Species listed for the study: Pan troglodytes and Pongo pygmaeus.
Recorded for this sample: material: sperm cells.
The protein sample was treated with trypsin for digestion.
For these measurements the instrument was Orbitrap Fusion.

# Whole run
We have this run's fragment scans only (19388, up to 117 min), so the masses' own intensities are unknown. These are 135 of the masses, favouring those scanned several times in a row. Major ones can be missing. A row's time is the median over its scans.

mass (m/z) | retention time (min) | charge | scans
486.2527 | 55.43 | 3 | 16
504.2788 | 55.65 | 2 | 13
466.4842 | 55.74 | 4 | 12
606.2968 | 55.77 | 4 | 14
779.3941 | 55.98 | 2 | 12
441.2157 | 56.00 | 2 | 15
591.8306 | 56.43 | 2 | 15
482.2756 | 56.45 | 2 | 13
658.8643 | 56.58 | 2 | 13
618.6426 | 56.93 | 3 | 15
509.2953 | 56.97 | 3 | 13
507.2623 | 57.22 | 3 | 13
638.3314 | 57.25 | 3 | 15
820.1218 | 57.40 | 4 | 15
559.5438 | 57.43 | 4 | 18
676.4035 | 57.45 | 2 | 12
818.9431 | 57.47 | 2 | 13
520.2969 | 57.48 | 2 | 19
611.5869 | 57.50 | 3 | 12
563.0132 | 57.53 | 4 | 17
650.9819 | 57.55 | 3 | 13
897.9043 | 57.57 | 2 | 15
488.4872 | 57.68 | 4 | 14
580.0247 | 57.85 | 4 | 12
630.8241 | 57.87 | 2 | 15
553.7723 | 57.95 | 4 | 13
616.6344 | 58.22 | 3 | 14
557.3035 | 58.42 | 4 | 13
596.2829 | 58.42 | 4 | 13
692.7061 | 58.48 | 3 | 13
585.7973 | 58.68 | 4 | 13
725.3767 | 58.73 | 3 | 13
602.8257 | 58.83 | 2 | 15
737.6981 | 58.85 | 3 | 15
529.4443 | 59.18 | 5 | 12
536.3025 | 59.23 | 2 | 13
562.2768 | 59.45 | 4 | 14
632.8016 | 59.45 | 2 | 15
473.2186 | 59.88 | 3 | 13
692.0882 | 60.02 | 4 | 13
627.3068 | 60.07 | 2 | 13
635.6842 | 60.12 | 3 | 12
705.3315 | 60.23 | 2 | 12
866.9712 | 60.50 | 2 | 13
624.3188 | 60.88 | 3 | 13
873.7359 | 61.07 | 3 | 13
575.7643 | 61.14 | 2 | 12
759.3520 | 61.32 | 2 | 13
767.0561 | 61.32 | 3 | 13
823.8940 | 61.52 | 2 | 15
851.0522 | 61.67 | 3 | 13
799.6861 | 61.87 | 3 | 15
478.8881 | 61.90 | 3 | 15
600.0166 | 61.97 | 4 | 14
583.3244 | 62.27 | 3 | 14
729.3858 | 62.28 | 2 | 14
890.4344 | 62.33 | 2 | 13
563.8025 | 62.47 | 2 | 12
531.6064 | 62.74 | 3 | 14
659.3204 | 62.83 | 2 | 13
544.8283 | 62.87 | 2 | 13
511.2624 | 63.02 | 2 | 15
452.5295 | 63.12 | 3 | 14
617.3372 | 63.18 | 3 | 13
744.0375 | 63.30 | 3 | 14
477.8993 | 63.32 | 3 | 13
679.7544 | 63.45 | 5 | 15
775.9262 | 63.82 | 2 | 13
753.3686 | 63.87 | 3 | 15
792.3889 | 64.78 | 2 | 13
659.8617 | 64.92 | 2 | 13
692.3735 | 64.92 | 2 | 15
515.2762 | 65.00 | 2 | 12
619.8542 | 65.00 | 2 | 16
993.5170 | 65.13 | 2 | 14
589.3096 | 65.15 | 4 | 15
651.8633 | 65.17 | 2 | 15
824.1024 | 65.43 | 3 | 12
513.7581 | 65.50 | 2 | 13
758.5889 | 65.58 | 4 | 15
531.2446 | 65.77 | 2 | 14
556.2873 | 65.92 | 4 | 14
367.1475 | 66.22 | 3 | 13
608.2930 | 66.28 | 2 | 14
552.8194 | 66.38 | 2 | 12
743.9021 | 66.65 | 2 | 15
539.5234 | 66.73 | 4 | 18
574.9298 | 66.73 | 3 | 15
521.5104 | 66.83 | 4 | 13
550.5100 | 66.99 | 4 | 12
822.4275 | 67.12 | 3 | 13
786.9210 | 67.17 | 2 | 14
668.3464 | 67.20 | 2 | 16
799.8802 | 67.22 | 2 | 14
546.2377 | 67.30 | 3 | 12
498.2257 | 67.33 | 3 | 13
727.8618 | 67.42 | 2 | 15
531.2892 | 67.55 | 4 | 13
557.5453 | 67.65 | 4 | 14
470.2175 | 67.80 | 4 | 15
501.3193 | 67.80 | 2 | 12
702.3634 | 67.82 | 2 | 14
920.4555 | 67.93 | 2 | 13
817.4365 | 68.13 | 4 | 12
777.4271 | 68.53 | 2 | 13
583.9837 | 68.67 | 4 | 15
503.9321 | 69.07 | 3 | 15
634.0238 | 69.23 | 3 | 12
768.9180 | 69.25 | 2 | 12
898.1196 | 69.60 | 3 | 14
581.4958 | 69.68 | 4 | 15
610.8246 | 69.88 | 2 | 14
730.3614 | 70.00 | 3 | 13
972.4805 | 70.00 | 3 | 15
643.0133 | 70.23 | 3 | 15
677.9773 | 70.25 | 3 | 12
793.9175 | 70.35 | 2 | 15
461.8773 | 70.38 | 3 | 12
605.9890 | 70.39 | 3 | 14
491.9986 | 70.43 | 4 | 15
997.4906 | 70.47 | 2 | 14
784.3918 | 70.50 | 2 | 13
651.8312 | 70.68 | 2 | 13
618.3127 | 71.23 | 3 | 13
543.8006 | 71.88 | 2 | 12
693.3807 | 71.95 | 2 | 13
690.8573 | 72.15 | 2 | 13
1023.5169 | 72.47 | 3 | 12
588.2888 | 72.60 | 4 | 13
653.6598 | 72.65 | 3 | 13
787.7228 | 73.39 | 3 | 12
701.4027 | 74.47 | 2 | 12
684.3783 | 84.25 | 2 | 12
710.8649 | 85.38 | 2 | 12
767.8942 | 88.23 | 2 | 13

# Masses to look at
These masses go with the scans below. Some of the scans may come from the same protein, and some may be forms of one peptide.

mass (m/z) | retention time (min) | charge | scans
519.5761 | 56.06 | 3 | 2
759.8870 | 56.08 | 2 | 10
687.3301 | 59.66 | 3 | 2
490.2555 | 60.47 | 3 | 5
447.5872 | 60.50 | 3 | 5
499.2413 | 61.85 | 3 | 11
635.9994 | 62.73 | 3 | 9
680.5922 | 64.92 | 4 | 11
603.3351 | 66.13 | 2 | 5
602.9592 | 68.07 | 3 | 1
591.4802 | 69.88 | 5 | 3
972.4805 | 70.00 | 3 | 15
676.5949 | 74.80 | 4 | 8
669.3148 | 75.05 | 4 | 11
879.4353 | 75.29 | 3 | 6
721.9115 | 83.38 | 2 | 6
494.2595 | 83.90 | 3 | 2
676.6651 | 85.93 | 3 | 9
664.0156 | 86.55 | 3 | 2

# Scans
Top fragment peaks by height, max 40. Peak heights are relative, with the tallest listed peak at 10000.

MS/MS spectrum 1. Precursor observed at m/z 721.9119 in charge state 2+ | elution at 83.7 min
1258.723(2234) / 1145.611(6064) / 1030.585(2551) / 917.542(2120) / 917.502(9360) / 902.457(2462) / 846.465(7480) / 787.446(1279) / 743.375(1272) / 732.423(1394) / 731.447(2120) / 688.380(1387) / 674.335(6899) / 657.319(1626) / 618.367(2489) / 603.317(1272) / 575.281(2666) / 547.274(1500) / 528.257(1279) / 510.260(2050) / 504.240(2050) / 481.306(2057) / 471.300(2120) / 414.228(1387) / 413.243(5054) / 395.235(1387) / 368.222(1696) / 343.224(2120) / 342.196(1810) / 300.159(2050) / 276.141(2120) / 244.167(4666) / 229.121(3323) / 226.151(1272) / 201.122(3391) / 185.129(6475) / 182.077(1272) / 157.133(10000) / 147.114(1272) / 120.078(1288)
ID: ALLDIADLFQVPK - secure, 99%
Assignments: 120.08: F immonium, 147.11: y1, 157.13: a2, 185.13: b2, 201.12: internal LD-CO, 229.12: internal LD, 244.17: y2, 300.16: internal DIA, 395.24: b4-H2O, 413.24: b4, 471.30: y4, 618.37: y5, 731.45: y6, 846.47: y7, 917.50: y8, 1030.59: y9, 1145.61: y10, 1258.72: y11

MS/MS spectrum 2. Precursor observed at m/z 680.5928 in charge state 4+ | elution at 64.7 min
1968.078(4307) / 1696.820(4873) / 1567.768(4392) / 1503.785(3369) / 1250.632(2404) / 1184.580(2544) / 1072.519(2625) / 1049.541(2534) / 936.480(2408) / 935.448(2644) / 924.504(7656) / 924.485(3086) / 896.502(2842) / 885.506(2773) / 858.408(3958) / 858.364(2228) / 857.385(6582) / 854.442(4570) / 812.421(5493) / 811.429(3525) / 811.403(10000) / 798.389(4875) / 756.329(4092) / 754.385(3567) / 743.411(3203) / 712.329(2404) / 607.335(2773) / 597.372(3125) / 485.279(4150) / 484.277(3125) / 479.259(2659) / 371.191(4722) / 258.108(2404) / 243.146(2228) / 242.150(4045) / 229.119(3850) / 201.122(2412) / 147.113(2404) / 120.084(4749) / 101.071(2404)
ID: VIHEQFGIVEGLM[Oxidation]TTIHSYTATQK - probable, 90%
Assignments: 101.07: Q immonium, 147.11: y1, 479.26: b4, 754.39: b6, 798.39: y7, 811.40: b7, 858.41: b23^3, 924.49: b8, 935.45: y8, 1250.63: y11, 1567.77: y14, 1696.82: y15

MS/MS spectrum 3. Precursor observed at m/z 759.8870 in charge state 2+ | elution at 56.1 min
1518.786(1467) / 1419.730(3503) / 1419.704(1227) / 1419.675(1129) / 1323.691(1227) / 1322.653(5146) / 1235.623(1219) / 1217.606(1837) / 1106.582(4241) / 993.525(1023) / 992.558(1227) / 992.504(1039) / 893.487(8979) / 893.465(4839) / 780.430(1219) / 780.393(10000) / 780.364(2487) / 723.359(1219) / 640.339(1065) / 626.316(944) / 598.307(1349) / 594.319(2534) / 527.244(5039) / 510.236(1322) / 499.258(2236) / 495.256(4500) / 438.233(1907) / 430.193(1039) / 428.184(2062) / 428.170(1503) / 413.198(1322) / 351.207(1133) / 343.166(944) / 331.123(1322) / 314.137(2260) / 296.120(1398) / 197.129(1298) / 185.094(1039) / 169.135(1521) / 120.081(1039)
ID: VPSENVLGEVGSGFK - secure, 99%
Assignments: 120.08: F immonium, 169.14: a2, 197.13: b2, 331.12: internal SEN, 351.21: y3, 413.20: b4, 430.19: internal SENV, 438.23: y4, 495.26: y5, 527.24: b5, 594.32: y6, 626.32: b6, 723.36: y7, 780.39: y8, 893.47: y9, 992.56: y10, 1106.58: y11, 1217.61: y12-H2O, 1235.62: y12, 1322.65: y13, 1419.70: y14

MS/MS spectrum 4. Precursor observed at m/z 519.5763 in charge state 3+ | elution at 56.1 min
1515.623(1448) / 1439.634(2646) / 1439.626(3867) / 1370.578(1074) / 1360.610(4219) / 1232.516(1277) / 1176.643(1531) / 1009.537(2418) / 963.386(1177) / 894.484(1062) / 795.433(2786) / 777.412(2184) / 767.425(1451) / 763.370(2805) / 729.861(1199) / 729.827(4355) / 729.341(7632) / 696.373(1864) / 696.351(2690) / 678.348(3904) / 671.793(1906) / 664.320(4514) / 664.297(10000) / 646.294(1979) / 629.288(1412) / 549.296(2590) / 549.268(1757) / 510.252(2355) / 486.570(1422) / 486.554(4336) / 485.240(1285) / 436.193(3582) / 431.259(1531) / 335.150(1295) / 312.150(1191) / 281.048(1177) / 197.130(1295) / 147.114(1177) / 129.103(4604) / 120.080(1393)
ID: unassigned

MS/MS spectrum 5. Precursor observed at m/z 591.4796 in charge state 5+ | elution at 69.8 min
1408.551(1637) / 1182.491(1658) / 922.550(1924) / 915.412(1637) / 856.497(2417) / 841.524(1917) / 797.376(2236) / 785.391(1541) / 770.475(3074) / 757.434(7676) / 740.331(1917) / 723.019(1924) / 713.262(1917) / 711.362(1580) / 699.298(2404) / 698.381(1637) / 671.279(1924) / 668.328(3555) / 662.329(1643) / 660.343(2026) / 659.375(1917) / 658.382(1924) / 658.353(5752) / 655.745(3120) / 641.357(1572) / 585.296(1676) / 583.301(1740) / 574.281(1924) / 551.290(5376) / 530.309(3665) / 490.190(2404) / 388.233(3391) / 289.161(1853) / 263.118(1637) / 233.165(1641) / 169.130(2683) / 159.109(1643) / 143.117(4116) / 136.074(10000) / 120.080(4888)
ID: VSDSISAQYPVVDHEFDAVVVGAGGAGLR and a calcium ion in place of two protons (+37.947 Da), position not fixed by the fragments - uncertain, 40%
Assignments: 120.08: F immonium, 136.07: Y immonium, 530.31: y6, 658.35: y8, 668.33: y20^3, 757.43: y9, 856.50: y10

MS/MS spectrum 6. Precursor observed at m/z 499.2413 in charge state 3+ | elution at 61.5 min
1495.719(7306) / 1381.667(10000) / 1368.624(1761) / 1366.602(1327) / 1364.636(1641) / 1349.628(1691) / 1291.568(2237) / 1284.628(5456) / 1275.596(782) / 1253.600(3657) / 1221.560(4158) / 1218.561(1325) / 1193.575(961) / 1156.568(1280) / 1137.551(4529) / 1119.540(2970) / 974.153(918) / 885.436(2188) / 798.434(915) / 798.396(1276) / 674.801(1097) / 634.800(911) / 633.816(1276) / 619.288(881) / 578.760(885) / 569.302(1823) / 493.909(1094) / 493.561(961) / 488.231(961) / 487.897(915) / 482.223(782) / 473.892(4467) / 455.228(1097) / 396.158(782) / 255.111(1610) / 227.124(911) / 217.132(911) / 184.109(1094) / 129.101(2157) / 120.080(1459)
ID: unidentified

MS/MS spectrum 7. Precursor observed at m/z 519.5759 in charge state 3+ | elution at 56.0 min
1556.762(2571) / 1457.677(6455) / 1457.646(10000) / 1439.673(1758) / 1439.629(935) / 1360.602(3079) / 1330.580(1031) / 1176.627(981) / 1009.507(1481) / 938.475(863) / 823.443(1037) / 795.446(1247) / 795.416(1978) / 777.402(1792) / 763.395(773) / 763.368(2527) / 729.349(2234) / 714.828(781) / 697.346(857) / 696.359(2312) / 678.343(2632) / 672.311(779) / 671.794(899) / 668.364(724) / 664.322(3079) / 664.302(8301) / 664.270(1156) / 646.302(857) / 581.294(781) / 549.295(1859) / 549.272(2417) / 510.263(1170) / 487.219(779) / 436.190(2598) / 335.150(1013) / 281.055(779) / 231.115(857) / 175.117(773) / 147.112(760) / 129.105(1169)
ID: unidentified

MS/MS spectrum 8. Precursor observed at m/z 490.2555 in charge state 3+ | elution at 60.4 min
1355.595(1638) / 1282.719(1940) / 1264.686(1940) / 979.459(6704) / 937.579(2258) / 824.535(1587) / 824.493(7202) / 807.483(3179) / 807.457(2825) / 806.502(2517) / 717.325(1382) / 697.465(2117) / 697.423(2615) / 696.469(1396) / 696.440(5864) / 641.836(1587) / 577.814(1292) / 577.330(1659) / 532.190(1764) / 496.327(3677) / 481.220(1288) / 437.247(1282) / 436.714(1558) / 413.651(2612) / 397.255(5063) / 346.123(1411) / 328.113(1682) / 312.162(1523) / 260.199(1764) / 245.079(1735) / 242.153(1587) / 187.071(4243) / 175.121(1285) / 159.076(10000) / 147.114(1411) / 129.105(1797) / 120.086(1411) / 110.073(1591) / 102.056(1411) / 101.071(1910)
ID: DAEDTLQSLVHIK - secure, 99%
Assignments: 101.07: Q immonium, 102.06: E immonium, 110.07: H immonium, 147.11: y1, 159.08: a2, 187.07: b2, 260.20: y2, 328.11: internal EDT-H2O, 346.12: internal EDT, 397.26: y3, 437.25: internal SLVH, 496.33: y4, 532.19: b5, 577.33: y10^2, 696.44: y6, 806.50: y7-H2O, 807.48: y7-NH3, 824.49: y7, 937.58: y8, 1264.69: y11-H2O, 1282.72: y11

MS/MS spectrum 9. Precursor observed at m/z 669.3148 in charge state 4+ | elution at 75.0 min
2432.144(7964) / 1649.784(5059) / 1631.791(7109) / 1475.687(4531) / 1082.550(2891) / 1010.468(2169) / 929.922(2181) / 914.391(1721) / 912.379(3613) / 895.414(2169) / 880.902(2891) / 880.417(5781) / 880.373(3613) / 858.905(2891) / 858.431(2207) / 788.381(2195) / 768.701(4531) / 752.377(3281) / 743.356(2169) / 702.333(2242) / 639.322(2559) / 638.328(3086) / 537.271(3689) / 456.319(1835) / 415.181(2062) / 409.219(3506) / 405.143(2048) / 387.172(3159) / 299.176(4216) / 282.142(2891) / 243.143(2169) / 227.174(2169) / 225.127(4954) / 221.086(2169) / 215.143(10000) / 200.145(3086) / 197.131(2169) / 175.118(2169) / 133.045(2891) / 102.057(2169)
ID: ELGAFGLQVPSELGGVGLC[Carbamidomethyl]NTQYAR + a calcium ion in place of two protons (+37.947 Da) (site open) - uncertain, 40%
Assignments: 175.12: y1, 215.14: a2, 225.13: b2-H2O, 282.14: b3-H2O, 409.22: y3, 537.27: y4, 638.33: y5, 752.38: y6, 880.37: y16^2, 929.92: y17^2, 1082.55: b11-NH3, 1475.69: b15-H2O, 1631.79: b17-H2O, 1649.78: b17, 2432.14: y23

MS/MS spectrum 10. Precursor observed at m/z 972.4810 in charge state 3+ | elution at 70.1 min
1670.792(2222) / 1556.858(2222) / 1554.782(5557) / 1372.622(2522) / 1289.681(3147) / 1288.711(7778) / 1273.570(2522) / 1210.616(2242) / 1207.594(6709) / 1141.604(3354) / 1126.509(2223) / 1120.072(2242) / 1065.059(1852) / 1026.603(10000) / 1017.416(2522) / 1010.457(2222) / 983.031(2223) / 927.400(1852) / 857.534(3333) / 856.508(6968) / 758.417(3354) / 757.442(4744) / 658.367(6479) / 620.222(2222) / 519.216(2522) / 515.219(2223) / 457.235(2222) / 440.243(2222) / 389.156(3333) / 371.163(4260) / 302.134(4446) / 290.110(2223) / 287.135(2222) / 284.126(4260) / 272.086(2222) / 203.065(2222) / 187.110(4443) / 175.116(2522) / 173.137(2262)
ID: VSDSISAQYPVVDHEFDAVVVGAGGAGLR - probable, 90%
Assignments: 175.12: y1, 187.11: b2, 203.07: internal SD, 284.13: b3-H2O, 287.14: internal SAQ, 302.13: b3, 371.16: b4-H2O, 658.37: y8, 757.44: y9, 856.51: y10, 983.03: y20^2, 1026.60: y12, 1120.07: y22-NH3^2, 1207.59: y24^2, 1288.71: y14, 1554.78: y16

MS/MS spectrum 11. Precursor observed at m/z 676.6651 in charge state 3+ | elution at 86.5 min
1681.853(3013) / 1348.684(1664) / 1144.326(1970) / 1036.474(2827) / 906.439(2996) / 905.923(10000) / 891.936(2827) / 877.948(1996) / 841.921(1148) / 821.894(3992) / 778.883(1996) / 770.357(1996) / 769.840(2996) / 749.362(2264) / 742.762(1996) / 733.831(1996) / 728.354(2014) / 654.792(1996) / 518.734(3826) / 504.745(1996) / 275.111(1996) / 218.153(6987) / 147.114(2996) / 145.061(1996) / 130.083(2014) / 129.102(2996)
ID: SGELAVQALEQFATVVEAK and a potassium ion in place of a proton (+37.956 Da), position not fixed by the fragments - uncertain, 40%
Assignments: 129.10: y1-H2O, 145.06: b2, 147.11: y1, 218.15: y2, 877.95: y16^2, 1036.47: b10, 1681.85: b16

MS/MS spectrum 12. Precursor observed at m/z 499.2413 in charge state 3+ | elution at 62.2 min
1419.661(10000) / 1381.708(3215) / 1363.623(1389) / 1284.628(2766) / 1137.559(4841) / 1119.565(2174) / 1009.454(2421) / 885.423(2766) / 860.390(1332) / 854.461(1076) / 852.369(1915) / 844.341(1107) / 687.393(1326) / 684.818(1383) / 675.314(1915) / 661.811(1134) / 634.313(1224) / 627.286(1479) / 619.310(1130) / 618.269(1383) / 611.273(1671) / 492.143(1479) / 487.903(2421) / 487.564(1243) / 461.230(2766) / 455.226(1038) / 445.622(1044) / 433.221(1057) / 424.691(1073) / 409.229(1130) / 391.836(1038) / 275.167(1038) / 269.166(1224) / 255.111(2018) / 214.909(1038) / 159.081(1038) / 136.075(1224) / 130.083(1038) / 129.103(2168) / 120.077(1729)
ID: none found

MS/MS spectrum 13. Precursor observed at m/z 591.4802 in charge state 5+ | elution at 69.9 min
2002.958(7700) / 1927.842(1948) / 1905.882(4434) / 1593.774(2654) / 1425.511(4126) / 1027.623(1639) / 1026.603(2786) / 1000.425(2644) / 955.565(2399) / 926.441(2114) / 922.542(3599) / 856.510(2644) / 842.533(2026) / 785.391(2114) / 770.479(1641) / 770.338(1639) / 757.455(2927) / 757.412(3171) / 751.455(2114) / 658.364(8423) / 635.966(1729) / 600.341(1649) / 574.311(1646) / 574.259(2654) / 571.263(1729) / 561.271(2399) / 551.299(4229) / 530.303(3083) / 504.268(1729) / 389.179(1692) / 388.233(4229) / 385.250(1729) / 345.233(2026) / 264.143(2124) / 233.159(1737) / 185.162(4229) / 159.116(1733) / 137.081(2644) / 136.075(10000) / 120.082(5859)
ID: VSDSISAQYPVVDHEFDAVVVGAGGAGLR, carrying a potassium ion in place of a proton (+37.956 Da) at an undetermined site - uncertain, 40%
Assignments: 120.08: F immonium, 136.08: Y immonium, 159.12: a2, 389.18: internal QYP, 530.30: y6, 571.26: b6-H2O, 635.97: y19^3, 658.36: y8, 856.51: y10, 955.57: y11, 1026.60: y12, 1927.84: b17, 2002.96: y20

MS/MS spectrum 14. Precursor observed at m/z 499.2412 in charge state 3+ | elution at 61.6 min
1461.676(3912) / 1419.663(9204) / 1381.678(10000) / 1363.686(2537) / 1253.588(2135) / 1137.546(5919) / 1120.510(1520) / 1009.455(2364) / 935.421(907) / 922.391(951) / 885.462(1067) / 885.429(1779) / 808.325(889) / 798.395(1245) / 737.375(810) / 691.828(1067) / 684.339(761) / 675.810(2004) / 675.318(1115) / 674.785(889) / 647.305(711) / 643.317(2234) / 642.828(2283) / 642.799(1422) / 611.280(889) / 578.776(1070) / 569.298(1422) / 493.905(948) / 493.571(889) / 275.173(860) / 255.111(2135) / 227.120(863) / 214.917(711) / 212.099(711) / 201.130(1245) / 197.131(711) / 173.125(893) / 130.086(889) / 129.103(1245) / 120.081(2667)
ID: no peptide assigned

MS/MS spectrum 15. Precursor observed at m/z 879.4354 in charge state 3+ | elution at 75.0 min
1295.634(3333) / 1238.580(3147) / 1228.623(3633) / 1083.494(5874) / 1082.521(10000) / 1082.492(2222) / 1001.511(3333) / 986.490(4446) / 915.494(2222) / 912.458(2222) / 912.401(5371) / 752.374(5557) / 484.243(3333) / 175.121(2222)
ID: ELGAFGLQVPSELGGVGLC[Carbamidomethyl]NTQYAR - probable, 90%
Assignments: 175.12: y1, 484.24: internal PSELG, 752.37: y6, 912.40: y7, 915.49: b9, 1082.49: y9, 1228.62: b12, 1238.58: y11, 1295.63: y12

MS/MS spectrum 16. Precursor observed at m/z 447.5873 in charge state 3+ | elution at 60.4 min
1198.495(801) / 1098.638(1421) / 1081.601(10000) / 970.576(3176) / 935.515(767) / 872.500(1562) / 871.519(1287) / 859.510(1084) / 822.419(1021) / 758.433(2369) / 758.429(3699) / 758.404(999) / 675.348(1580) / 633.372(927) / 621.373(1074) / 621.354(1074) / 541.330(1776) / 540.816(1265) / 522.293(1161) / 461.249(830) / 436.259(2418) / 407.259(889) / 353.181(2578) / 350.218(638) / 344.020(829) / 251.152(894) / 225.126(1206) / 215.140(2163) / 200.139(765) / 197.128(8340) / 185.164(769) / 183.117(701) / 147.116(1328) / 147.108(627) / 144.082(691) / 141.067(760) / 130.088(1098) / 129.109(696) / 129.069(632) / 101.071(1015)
ID: ELQVLHVDFLK - secure, 99%
Assignments: 101.07: Q immonium, 130.09: y1-NH3, 147.12: y1, 215.14: a2, 225.13: b2-H2O, 251.15: internal LH, 350.22: internal VLH, 353.18: b3-H2O, 407.26: y3, 436.26: y7^2, 522.29: y4, 540.82: y9-H2O^2, 621.35: y5, 758.43: y6, 871.52: y7, 970.58: y8, 1081.60: y9-NH3, 1098.64: y9

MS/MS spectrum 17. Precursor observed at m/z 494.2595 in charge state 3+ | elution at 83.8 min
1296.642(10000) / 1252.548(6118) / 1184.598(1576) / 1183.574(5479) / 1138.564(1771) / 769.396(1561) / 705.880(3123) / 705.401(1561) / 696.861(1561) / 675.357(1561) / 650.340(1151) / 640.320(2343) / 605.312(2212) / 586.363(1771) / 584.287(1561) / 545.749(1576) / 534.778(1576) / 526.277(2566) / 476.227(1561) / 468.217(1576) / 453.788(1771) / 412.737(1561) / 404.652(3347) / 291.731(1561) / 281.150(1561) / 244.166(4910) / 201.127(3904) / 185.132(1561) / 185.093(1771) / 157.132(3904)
ID: unassigned

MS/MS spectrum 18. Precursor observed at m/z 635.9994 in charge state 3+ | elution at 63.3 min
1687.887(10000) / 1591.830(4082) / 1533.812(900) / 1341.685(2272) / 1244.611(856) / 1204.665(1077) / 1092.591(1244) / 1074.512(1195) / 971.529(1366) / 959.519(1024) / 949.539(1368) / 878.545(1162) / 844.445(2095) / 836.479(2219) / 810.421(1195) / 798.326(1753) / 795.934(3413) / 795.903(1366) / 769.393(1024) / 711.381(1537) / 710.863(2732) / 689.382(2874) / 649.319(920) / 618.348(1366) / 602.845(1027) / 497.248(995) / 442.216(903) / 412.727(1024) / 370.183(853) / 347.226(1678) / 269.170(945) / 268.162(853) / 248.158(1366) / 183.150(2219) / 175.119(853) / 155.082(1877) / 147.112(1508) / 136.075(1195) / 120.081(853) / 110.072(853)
ID: LPGISETAM[Carbamidomethyl]IFAGVDVTK - outside chance, 35%
Assignments: 120.08: F immonium, 147.11: y1, 183.15: a2, 248.16: y2, 268.16: b3, 347.23: y3, 618.35: y6, 689.38: y7, 710.86: y13-H2O^2, 769.39: b8, 949.54: y9

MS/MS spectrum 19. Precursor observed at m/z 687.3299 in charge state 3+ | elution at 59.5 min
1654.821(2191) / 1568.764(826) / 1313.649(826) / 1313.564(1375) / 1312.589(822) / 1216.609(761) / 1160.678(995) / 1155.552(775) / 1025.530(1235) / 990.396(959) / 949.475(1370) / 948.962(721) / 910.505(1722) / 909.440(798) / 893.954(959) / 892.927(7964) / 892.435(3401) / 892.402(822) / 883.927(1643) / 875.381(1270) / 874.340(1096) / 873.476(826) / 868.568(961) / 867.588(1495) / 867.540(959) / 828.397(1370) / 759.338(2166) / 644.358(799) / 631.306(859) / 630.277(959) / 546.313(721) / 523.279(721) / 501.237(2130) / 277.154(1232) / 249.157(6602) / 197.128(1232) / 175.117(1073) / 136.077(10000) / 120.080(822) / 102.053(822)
ID: YLESVRPLLDDEEYYR - secure, 99%
Assignments: 102.05: E immonium, 136.08: Y immonium, 175.12: y1, 249.16: a2, 277.15: b2, 501.24: y3, 630.28: y4, 759.34: y5, 874.34: y6, 883.93: y14-NH3^2, 892.44: y14^2, 948.96: y15^2, 1312.59: y10, 1654.82: y13

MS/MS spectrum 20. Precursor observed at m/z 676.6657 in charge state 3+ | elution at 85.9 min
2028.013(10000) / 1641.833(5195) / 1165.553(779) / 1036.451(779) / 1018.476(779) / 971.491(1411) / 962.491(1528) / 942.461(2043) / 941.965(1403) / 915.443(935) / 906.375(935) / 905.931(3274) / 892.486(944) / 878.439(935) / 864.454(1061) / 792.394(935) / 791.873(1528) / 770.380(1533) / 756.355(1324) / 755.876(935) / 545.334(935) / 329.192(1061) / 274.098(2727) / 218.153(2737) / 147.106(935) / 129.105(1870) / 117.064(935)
ID: SGELAVQALEQFATVVEAK with a calcium ion in place of two protons (+37.947 Da) (unlocalised) - uncertain, 40%
Assignments: 117.06: a2, 218.15: y2, 274.10: b3, 545.33: y5, 942.46: y17^2, 962.49: y18-NH3^2, 1036.45: b10, 1641.83: y15

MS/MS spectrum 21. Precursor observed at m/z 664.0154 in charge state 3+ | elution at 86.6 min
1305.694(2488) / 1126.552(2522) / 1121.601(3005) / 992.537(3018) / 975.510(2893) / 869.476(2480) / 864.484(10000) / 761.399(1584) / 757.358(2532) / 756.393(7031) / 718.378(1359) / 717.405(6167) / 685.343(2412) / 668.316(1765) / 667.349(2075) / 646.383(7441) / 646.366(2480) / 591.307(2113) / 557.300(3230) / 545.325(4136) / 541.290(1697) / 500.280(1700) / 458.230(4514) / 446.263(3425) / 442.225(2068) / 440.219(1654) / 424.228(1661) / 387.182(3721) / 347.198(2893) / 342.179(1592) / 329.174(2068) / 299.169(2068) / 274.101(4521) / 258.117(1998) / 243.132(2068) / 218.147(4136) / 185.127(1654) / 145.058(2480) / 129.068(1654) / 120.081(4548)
ID: SGELAVQALEQFATVVEAK - secure, 99%
Assignments: 120.08: F immonium, 145.06: b2, 185.13: internal LA, 218.15: y2, 243.13: internal EL, 274.10: b3, 299.17: internal AVQ, 347.20: y3, 387.18: b4, 424.23: y8-NH3^2, 440.22: b5-H2O, 442.23: internal QALE, 446.26: y4, 458.23: b5, 545.33: y5, 557.30: b6, 646.38: y6, 667.35: b7-H2O, 668.32: b7-NH3, 685.34: b7, 717.41: y7, 756.39: b8, 864.48: y8, 869.48: b9, 975.51: y9-NH3, 992.54: y9, 1121.60: y10, 1126.55: b11, 1305.69: y12

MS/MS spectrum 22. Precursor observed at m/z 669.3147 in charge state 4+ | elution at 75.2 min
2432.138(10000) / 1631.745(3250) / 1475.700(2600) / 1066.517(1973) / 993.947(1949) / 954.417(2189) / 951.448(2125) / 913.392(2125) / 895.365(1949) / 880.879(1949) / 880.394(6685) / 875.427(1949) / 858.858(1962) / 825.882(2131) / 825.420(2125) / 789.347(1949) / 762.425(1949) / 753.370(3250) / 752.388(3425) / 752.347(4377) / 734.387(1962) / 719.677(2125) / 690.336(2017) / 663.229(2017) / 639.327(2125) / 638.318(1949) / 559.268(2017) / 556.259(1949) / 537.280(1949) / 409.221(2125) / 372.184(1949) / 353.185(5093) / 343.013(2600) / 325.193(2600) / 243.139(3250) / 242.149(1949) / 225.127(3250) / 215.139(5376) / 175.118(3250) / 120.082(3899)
ID: ELGAFGLQVPSELGGVGLC[Carbamidomethyl]NTQYAR with a calcium ion in place of two protons (+37.947 Da); the site is not settled - uncertain, 40%
Assignments: 120.08: F immonium, 175.12: y1, 215.14: a2, 225.13: b2-H2O, 242.15: internal LQ, 353.19: b4-H2O, 409.22: y3, 537.28: y4, 638.32: y5, 880.39: y16^2, 895.37: y7-NH3, 993.95: y18^2, 1475.70: b15-H2O, 2432.14: y23

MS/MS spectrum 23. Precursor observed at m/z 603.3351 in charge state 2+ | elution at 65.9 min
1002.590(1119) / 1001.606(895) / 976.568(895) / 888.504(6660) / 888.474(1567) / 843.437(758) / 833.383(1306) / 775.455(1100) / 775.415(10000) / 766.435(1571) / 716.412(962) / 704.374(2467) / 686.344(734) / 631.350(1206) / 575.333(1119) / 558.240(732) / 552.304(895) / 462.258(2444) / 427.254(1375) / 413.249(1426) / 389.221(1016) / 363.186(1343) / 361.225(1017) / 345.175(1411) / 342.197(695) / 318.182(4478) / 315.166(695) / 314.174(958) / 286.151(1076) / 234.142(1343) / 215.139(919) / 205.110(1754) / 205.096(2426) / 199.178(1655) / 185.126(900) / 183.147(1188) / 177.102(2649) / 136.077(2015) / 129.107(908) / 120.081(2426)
ID: GFIIAEIVESK - secure, 99%
Assignments: 120.08: F immonium, 177.10: a2, 205.10: b2, 234.14: y2, 318.18: b3, 345.18: y3-H2O, 363.19: y3, 413.25: b4-H2O, 427.25: internal IIAE, 462.26: y4, 575.33: y5, 631.35: b6, 704.37: y6, 775.42: y7, 888.50: y8, 1001.61: y9

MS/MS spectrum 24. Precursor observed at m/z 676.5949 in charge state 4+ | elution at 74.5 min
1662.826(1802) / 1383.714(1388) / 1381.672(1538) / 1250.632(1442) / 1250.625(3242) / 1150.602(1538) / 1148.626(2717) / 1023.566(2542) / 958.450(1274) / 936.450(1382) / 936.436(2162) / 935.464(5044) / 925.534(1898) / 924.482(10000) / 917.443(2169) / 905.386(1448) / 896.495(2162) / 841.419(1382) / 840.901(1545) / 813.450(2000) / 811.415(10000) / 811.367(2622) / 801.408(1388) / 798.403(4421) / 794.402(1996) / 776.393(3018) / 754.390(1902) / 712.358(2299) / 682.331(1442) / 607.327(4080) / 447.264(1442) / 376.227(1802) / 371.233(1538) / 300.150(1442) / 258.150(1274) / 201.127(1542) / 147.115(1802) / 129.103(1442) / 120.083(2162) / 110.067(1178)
Compared with scan 2, this peptide measures about 15.99 Da lighter. Shared peaks include that scan's b6, b7, b8, y1, y7, y8 and y11.
ID: VIHEQFGIVEGLMTTIHSYTATQK - secure, 99%
Assignments: 120.08: F immonium, 129.10: y1-H2O, 147.12: y1, 258.15: y2-NH3, 447.26: y4, 607.33: b5, 682.33: y12-H2O^2, 754.39: b6, 776.39: y14^2, 798.40: y7, 811.42: b7, 840.90: y15^2, 917.44: y8-H2O, 924.48: b8, 935.46: y8, 1023.57: b9, 1250.63: y11, 1381.67: y12, 1662.83: y15-H2O

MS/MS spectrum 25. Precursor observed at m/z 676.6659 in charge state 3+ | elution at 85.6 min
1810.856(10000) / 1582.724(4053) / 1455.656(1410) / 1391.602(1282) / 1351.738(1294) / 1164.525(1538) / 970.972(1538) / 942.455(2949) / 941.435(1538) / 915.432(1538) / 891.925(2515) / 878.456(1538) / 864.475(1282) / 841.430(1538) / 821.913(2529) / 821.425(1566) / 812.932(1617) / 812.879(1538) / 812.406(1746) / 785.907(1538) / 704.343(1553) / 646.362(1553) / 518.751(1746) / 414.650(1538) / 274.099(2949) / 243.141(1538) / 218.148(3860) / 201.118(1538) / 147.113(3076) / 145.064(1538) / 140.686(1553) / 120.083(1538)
ID: SGELAVQALEQFATVVEAK with a potassium ion in place of a proton (+37.956 Da); the site is not settled - uncertain, 40%
Assignments: 120.08: F immonium, 147.11: y1, 218.15: y2, 274.10: b3, 646.36: y6, 785.91: y14^2, 812.41: y15-H2O^2, 821.43: y15^2, 864.48: y8, 942.46: y17^2, 970.97: y18^2, 1164.53: b11, 1582.72: b15, 1810.86: b17

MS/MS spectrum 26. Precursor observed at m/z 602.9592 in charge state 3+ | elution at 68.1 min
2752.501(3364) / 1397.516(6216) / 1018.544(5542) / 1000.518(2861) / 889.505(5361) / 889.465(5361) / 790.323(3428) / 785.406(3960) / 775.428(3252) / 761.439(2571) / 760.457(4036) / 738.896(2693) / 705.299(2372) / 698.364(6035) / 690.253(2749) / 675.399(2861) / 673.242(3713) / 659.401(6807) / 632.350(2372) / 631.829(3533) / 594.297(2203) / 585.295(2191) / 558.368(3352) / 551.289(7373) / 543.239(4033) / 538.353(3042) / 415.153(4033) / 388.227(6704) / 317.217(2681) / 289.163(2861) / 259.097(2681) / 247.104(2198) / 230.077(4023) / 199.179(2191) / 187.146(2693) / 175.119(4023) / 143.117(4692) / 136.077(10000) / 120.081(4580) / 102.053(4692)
ID: NDALEM[Oxidation]VEETTLQGLK - secure, 99%
Assignments: 230.08: b2, 317.22: y3, 543.24: b5, 558.37: y5, 659.40: y6, 673.24: b6-NH3, 760.46: y7, 889.51: y8, 1000.52: y9-H2O, 1018.54: y9

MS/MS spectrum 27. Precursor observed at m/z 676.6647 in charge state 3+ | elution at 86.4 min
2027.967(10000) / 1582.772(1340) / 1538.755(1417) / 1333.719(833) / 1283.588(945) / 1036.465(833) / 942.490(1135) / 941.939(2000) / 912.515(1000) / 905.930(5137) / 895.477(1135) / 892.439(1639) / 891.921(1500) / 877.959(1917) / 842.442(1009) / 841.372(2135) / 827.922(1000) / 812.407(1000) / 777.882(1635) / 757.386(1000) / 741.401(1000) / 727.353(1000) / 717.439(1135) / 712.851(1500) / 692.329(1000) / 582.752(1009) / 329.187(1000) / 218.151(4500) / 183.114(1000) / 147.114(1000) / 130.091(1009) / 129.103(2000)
ID: SGELAVQALEQFATVVEAK + a calcium ion in place of two protons (+37.947 Da) (site open) - uncertain, 40%
Assignments: 129.10: y1-H2O, 147.11: y1, 218.15: y2, 329.19: y3-H2O, 727.35: y13-H2O^2, 812.41: y15-H2O^2, 877.96: y16^2, 942.49: y17^2, 1036.47: b10, 1582.77: b15

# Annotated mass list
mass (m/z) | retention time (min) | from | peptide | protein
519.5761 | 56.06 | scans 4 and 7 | unknown | -
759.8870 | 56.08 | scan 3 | VPSENVLGEVGSGFK | Very long-chain specific acyl-CoA dehydrogenase, mitochondrial (A0A2J8KPY5)
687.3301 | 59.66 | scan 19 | YLESVRPLLDDEEYYR | Carnitine O-palmitoyltransferase 1, muscle isoform (A0A2J8JBH9)
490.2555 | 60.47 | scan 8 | DAEDTLQSLVHIK | TEKT3
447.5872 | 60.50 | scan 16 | ELQVLHVDFLK | TGM4
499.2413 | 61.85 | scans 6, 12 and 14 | unknown | -
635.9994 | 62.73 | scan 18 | LPGISETAM[Carbamidomethyl]IFAGVDVTK (only a guess) | SDHA, if the peptide is right
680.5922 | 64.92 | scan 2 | VIHEQFGIVEGLM[Oxidation]TTIHSYTATQK | GAPDHS
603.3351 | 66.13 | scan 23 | GFIIAEIVESK | TGM4
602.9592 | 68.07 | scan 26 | NDALEM[Oxidation]VEETTLQGLK | Very long-chain specific acyl-CoA dehydrogenase, mitochondrial (A0A2J8KPY5)
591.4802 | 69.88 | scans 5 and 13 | VSDSISAQYPVVDHEFDAVVVGAGGAGLR with a potassium ion in place of a proton (+37.956 Da) (unlocalised) (only a guess) | SDHA, if the peptide is right
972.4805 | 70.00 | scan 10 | VSDSISAQYPVVDHEFDAVVVGAGGAGLR | SDHA
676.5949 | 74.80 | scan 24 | VIHEQFGIVEGLMTTIHSYTATQK | GAPDHS
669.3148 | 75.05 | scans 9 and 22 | ELGAFGLQVPSELGGVGLC[Carbamidomethyl]NTQYAR, carrying a calcium ion in place of two protons (+37.947 Da) at an undetermined site (only a guess) | Very long-chain specific acyl-CoA dehydrogenase, mitochondrial (A0A2J8KPY5), if the peptide is right
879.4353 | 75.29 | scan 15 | ELGAFGLQVPSELGGVGLC[Carbamidomethyl]NTQYAR | Very long-chain specific acyl-CoA dehydrogenase, mitochondrial (A0A2J8KPY5)
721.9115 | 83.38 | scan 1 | ALLDIADLFQVPK | Carnitine O-palmitoyltransferase 1, muscle isoform (A0A2J8JBH9)
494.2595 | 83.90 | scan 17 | unknown | -
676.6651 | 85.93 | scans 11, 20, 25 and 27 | SGELAVQALEQFATVVEAK + a potassium ion in place of a proton (+37.956 Da) (site open) (only a guess) | Very long-chain specific acyl-CoA dehydrogenase, mitochondrial (A0A2J8KPY5), if the peptide is right
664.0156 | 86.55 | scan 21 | SGELAVQALEQFATVVEAK | Very long-chain specific acyl-CoA dehydrogenase, mitochondrial (A0A2J8KPY5)

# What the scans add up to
- Scans 1 and 19: 2 peptides of Carnitine O-palmitoyltransferase 1, muscle isoform (CK820_G0049014, A0A2J8JBH9). These scans cover residues 188-203 and 757-769 of its 772 residues.
- Scans 3, 15, 21 and 26: 4 peptides of Very long-chain specific acyl-CoA dehydrogenase, mitochondrial (CK820_G0036837, A0A2J8KPY5). These scans cover residues 154-194, 349-363 and 564-582 of its 687 residues. Scans 9, 11, 20, 22, 25 and 27 may belong here too.
- Scans 16 and 23: 2 peptides of Protein-glutamine gamma-glutamyltransferase 4 (TGM4, Q3I1X6). These scans cover residues 7-17 and 563-573 of its 684 residues.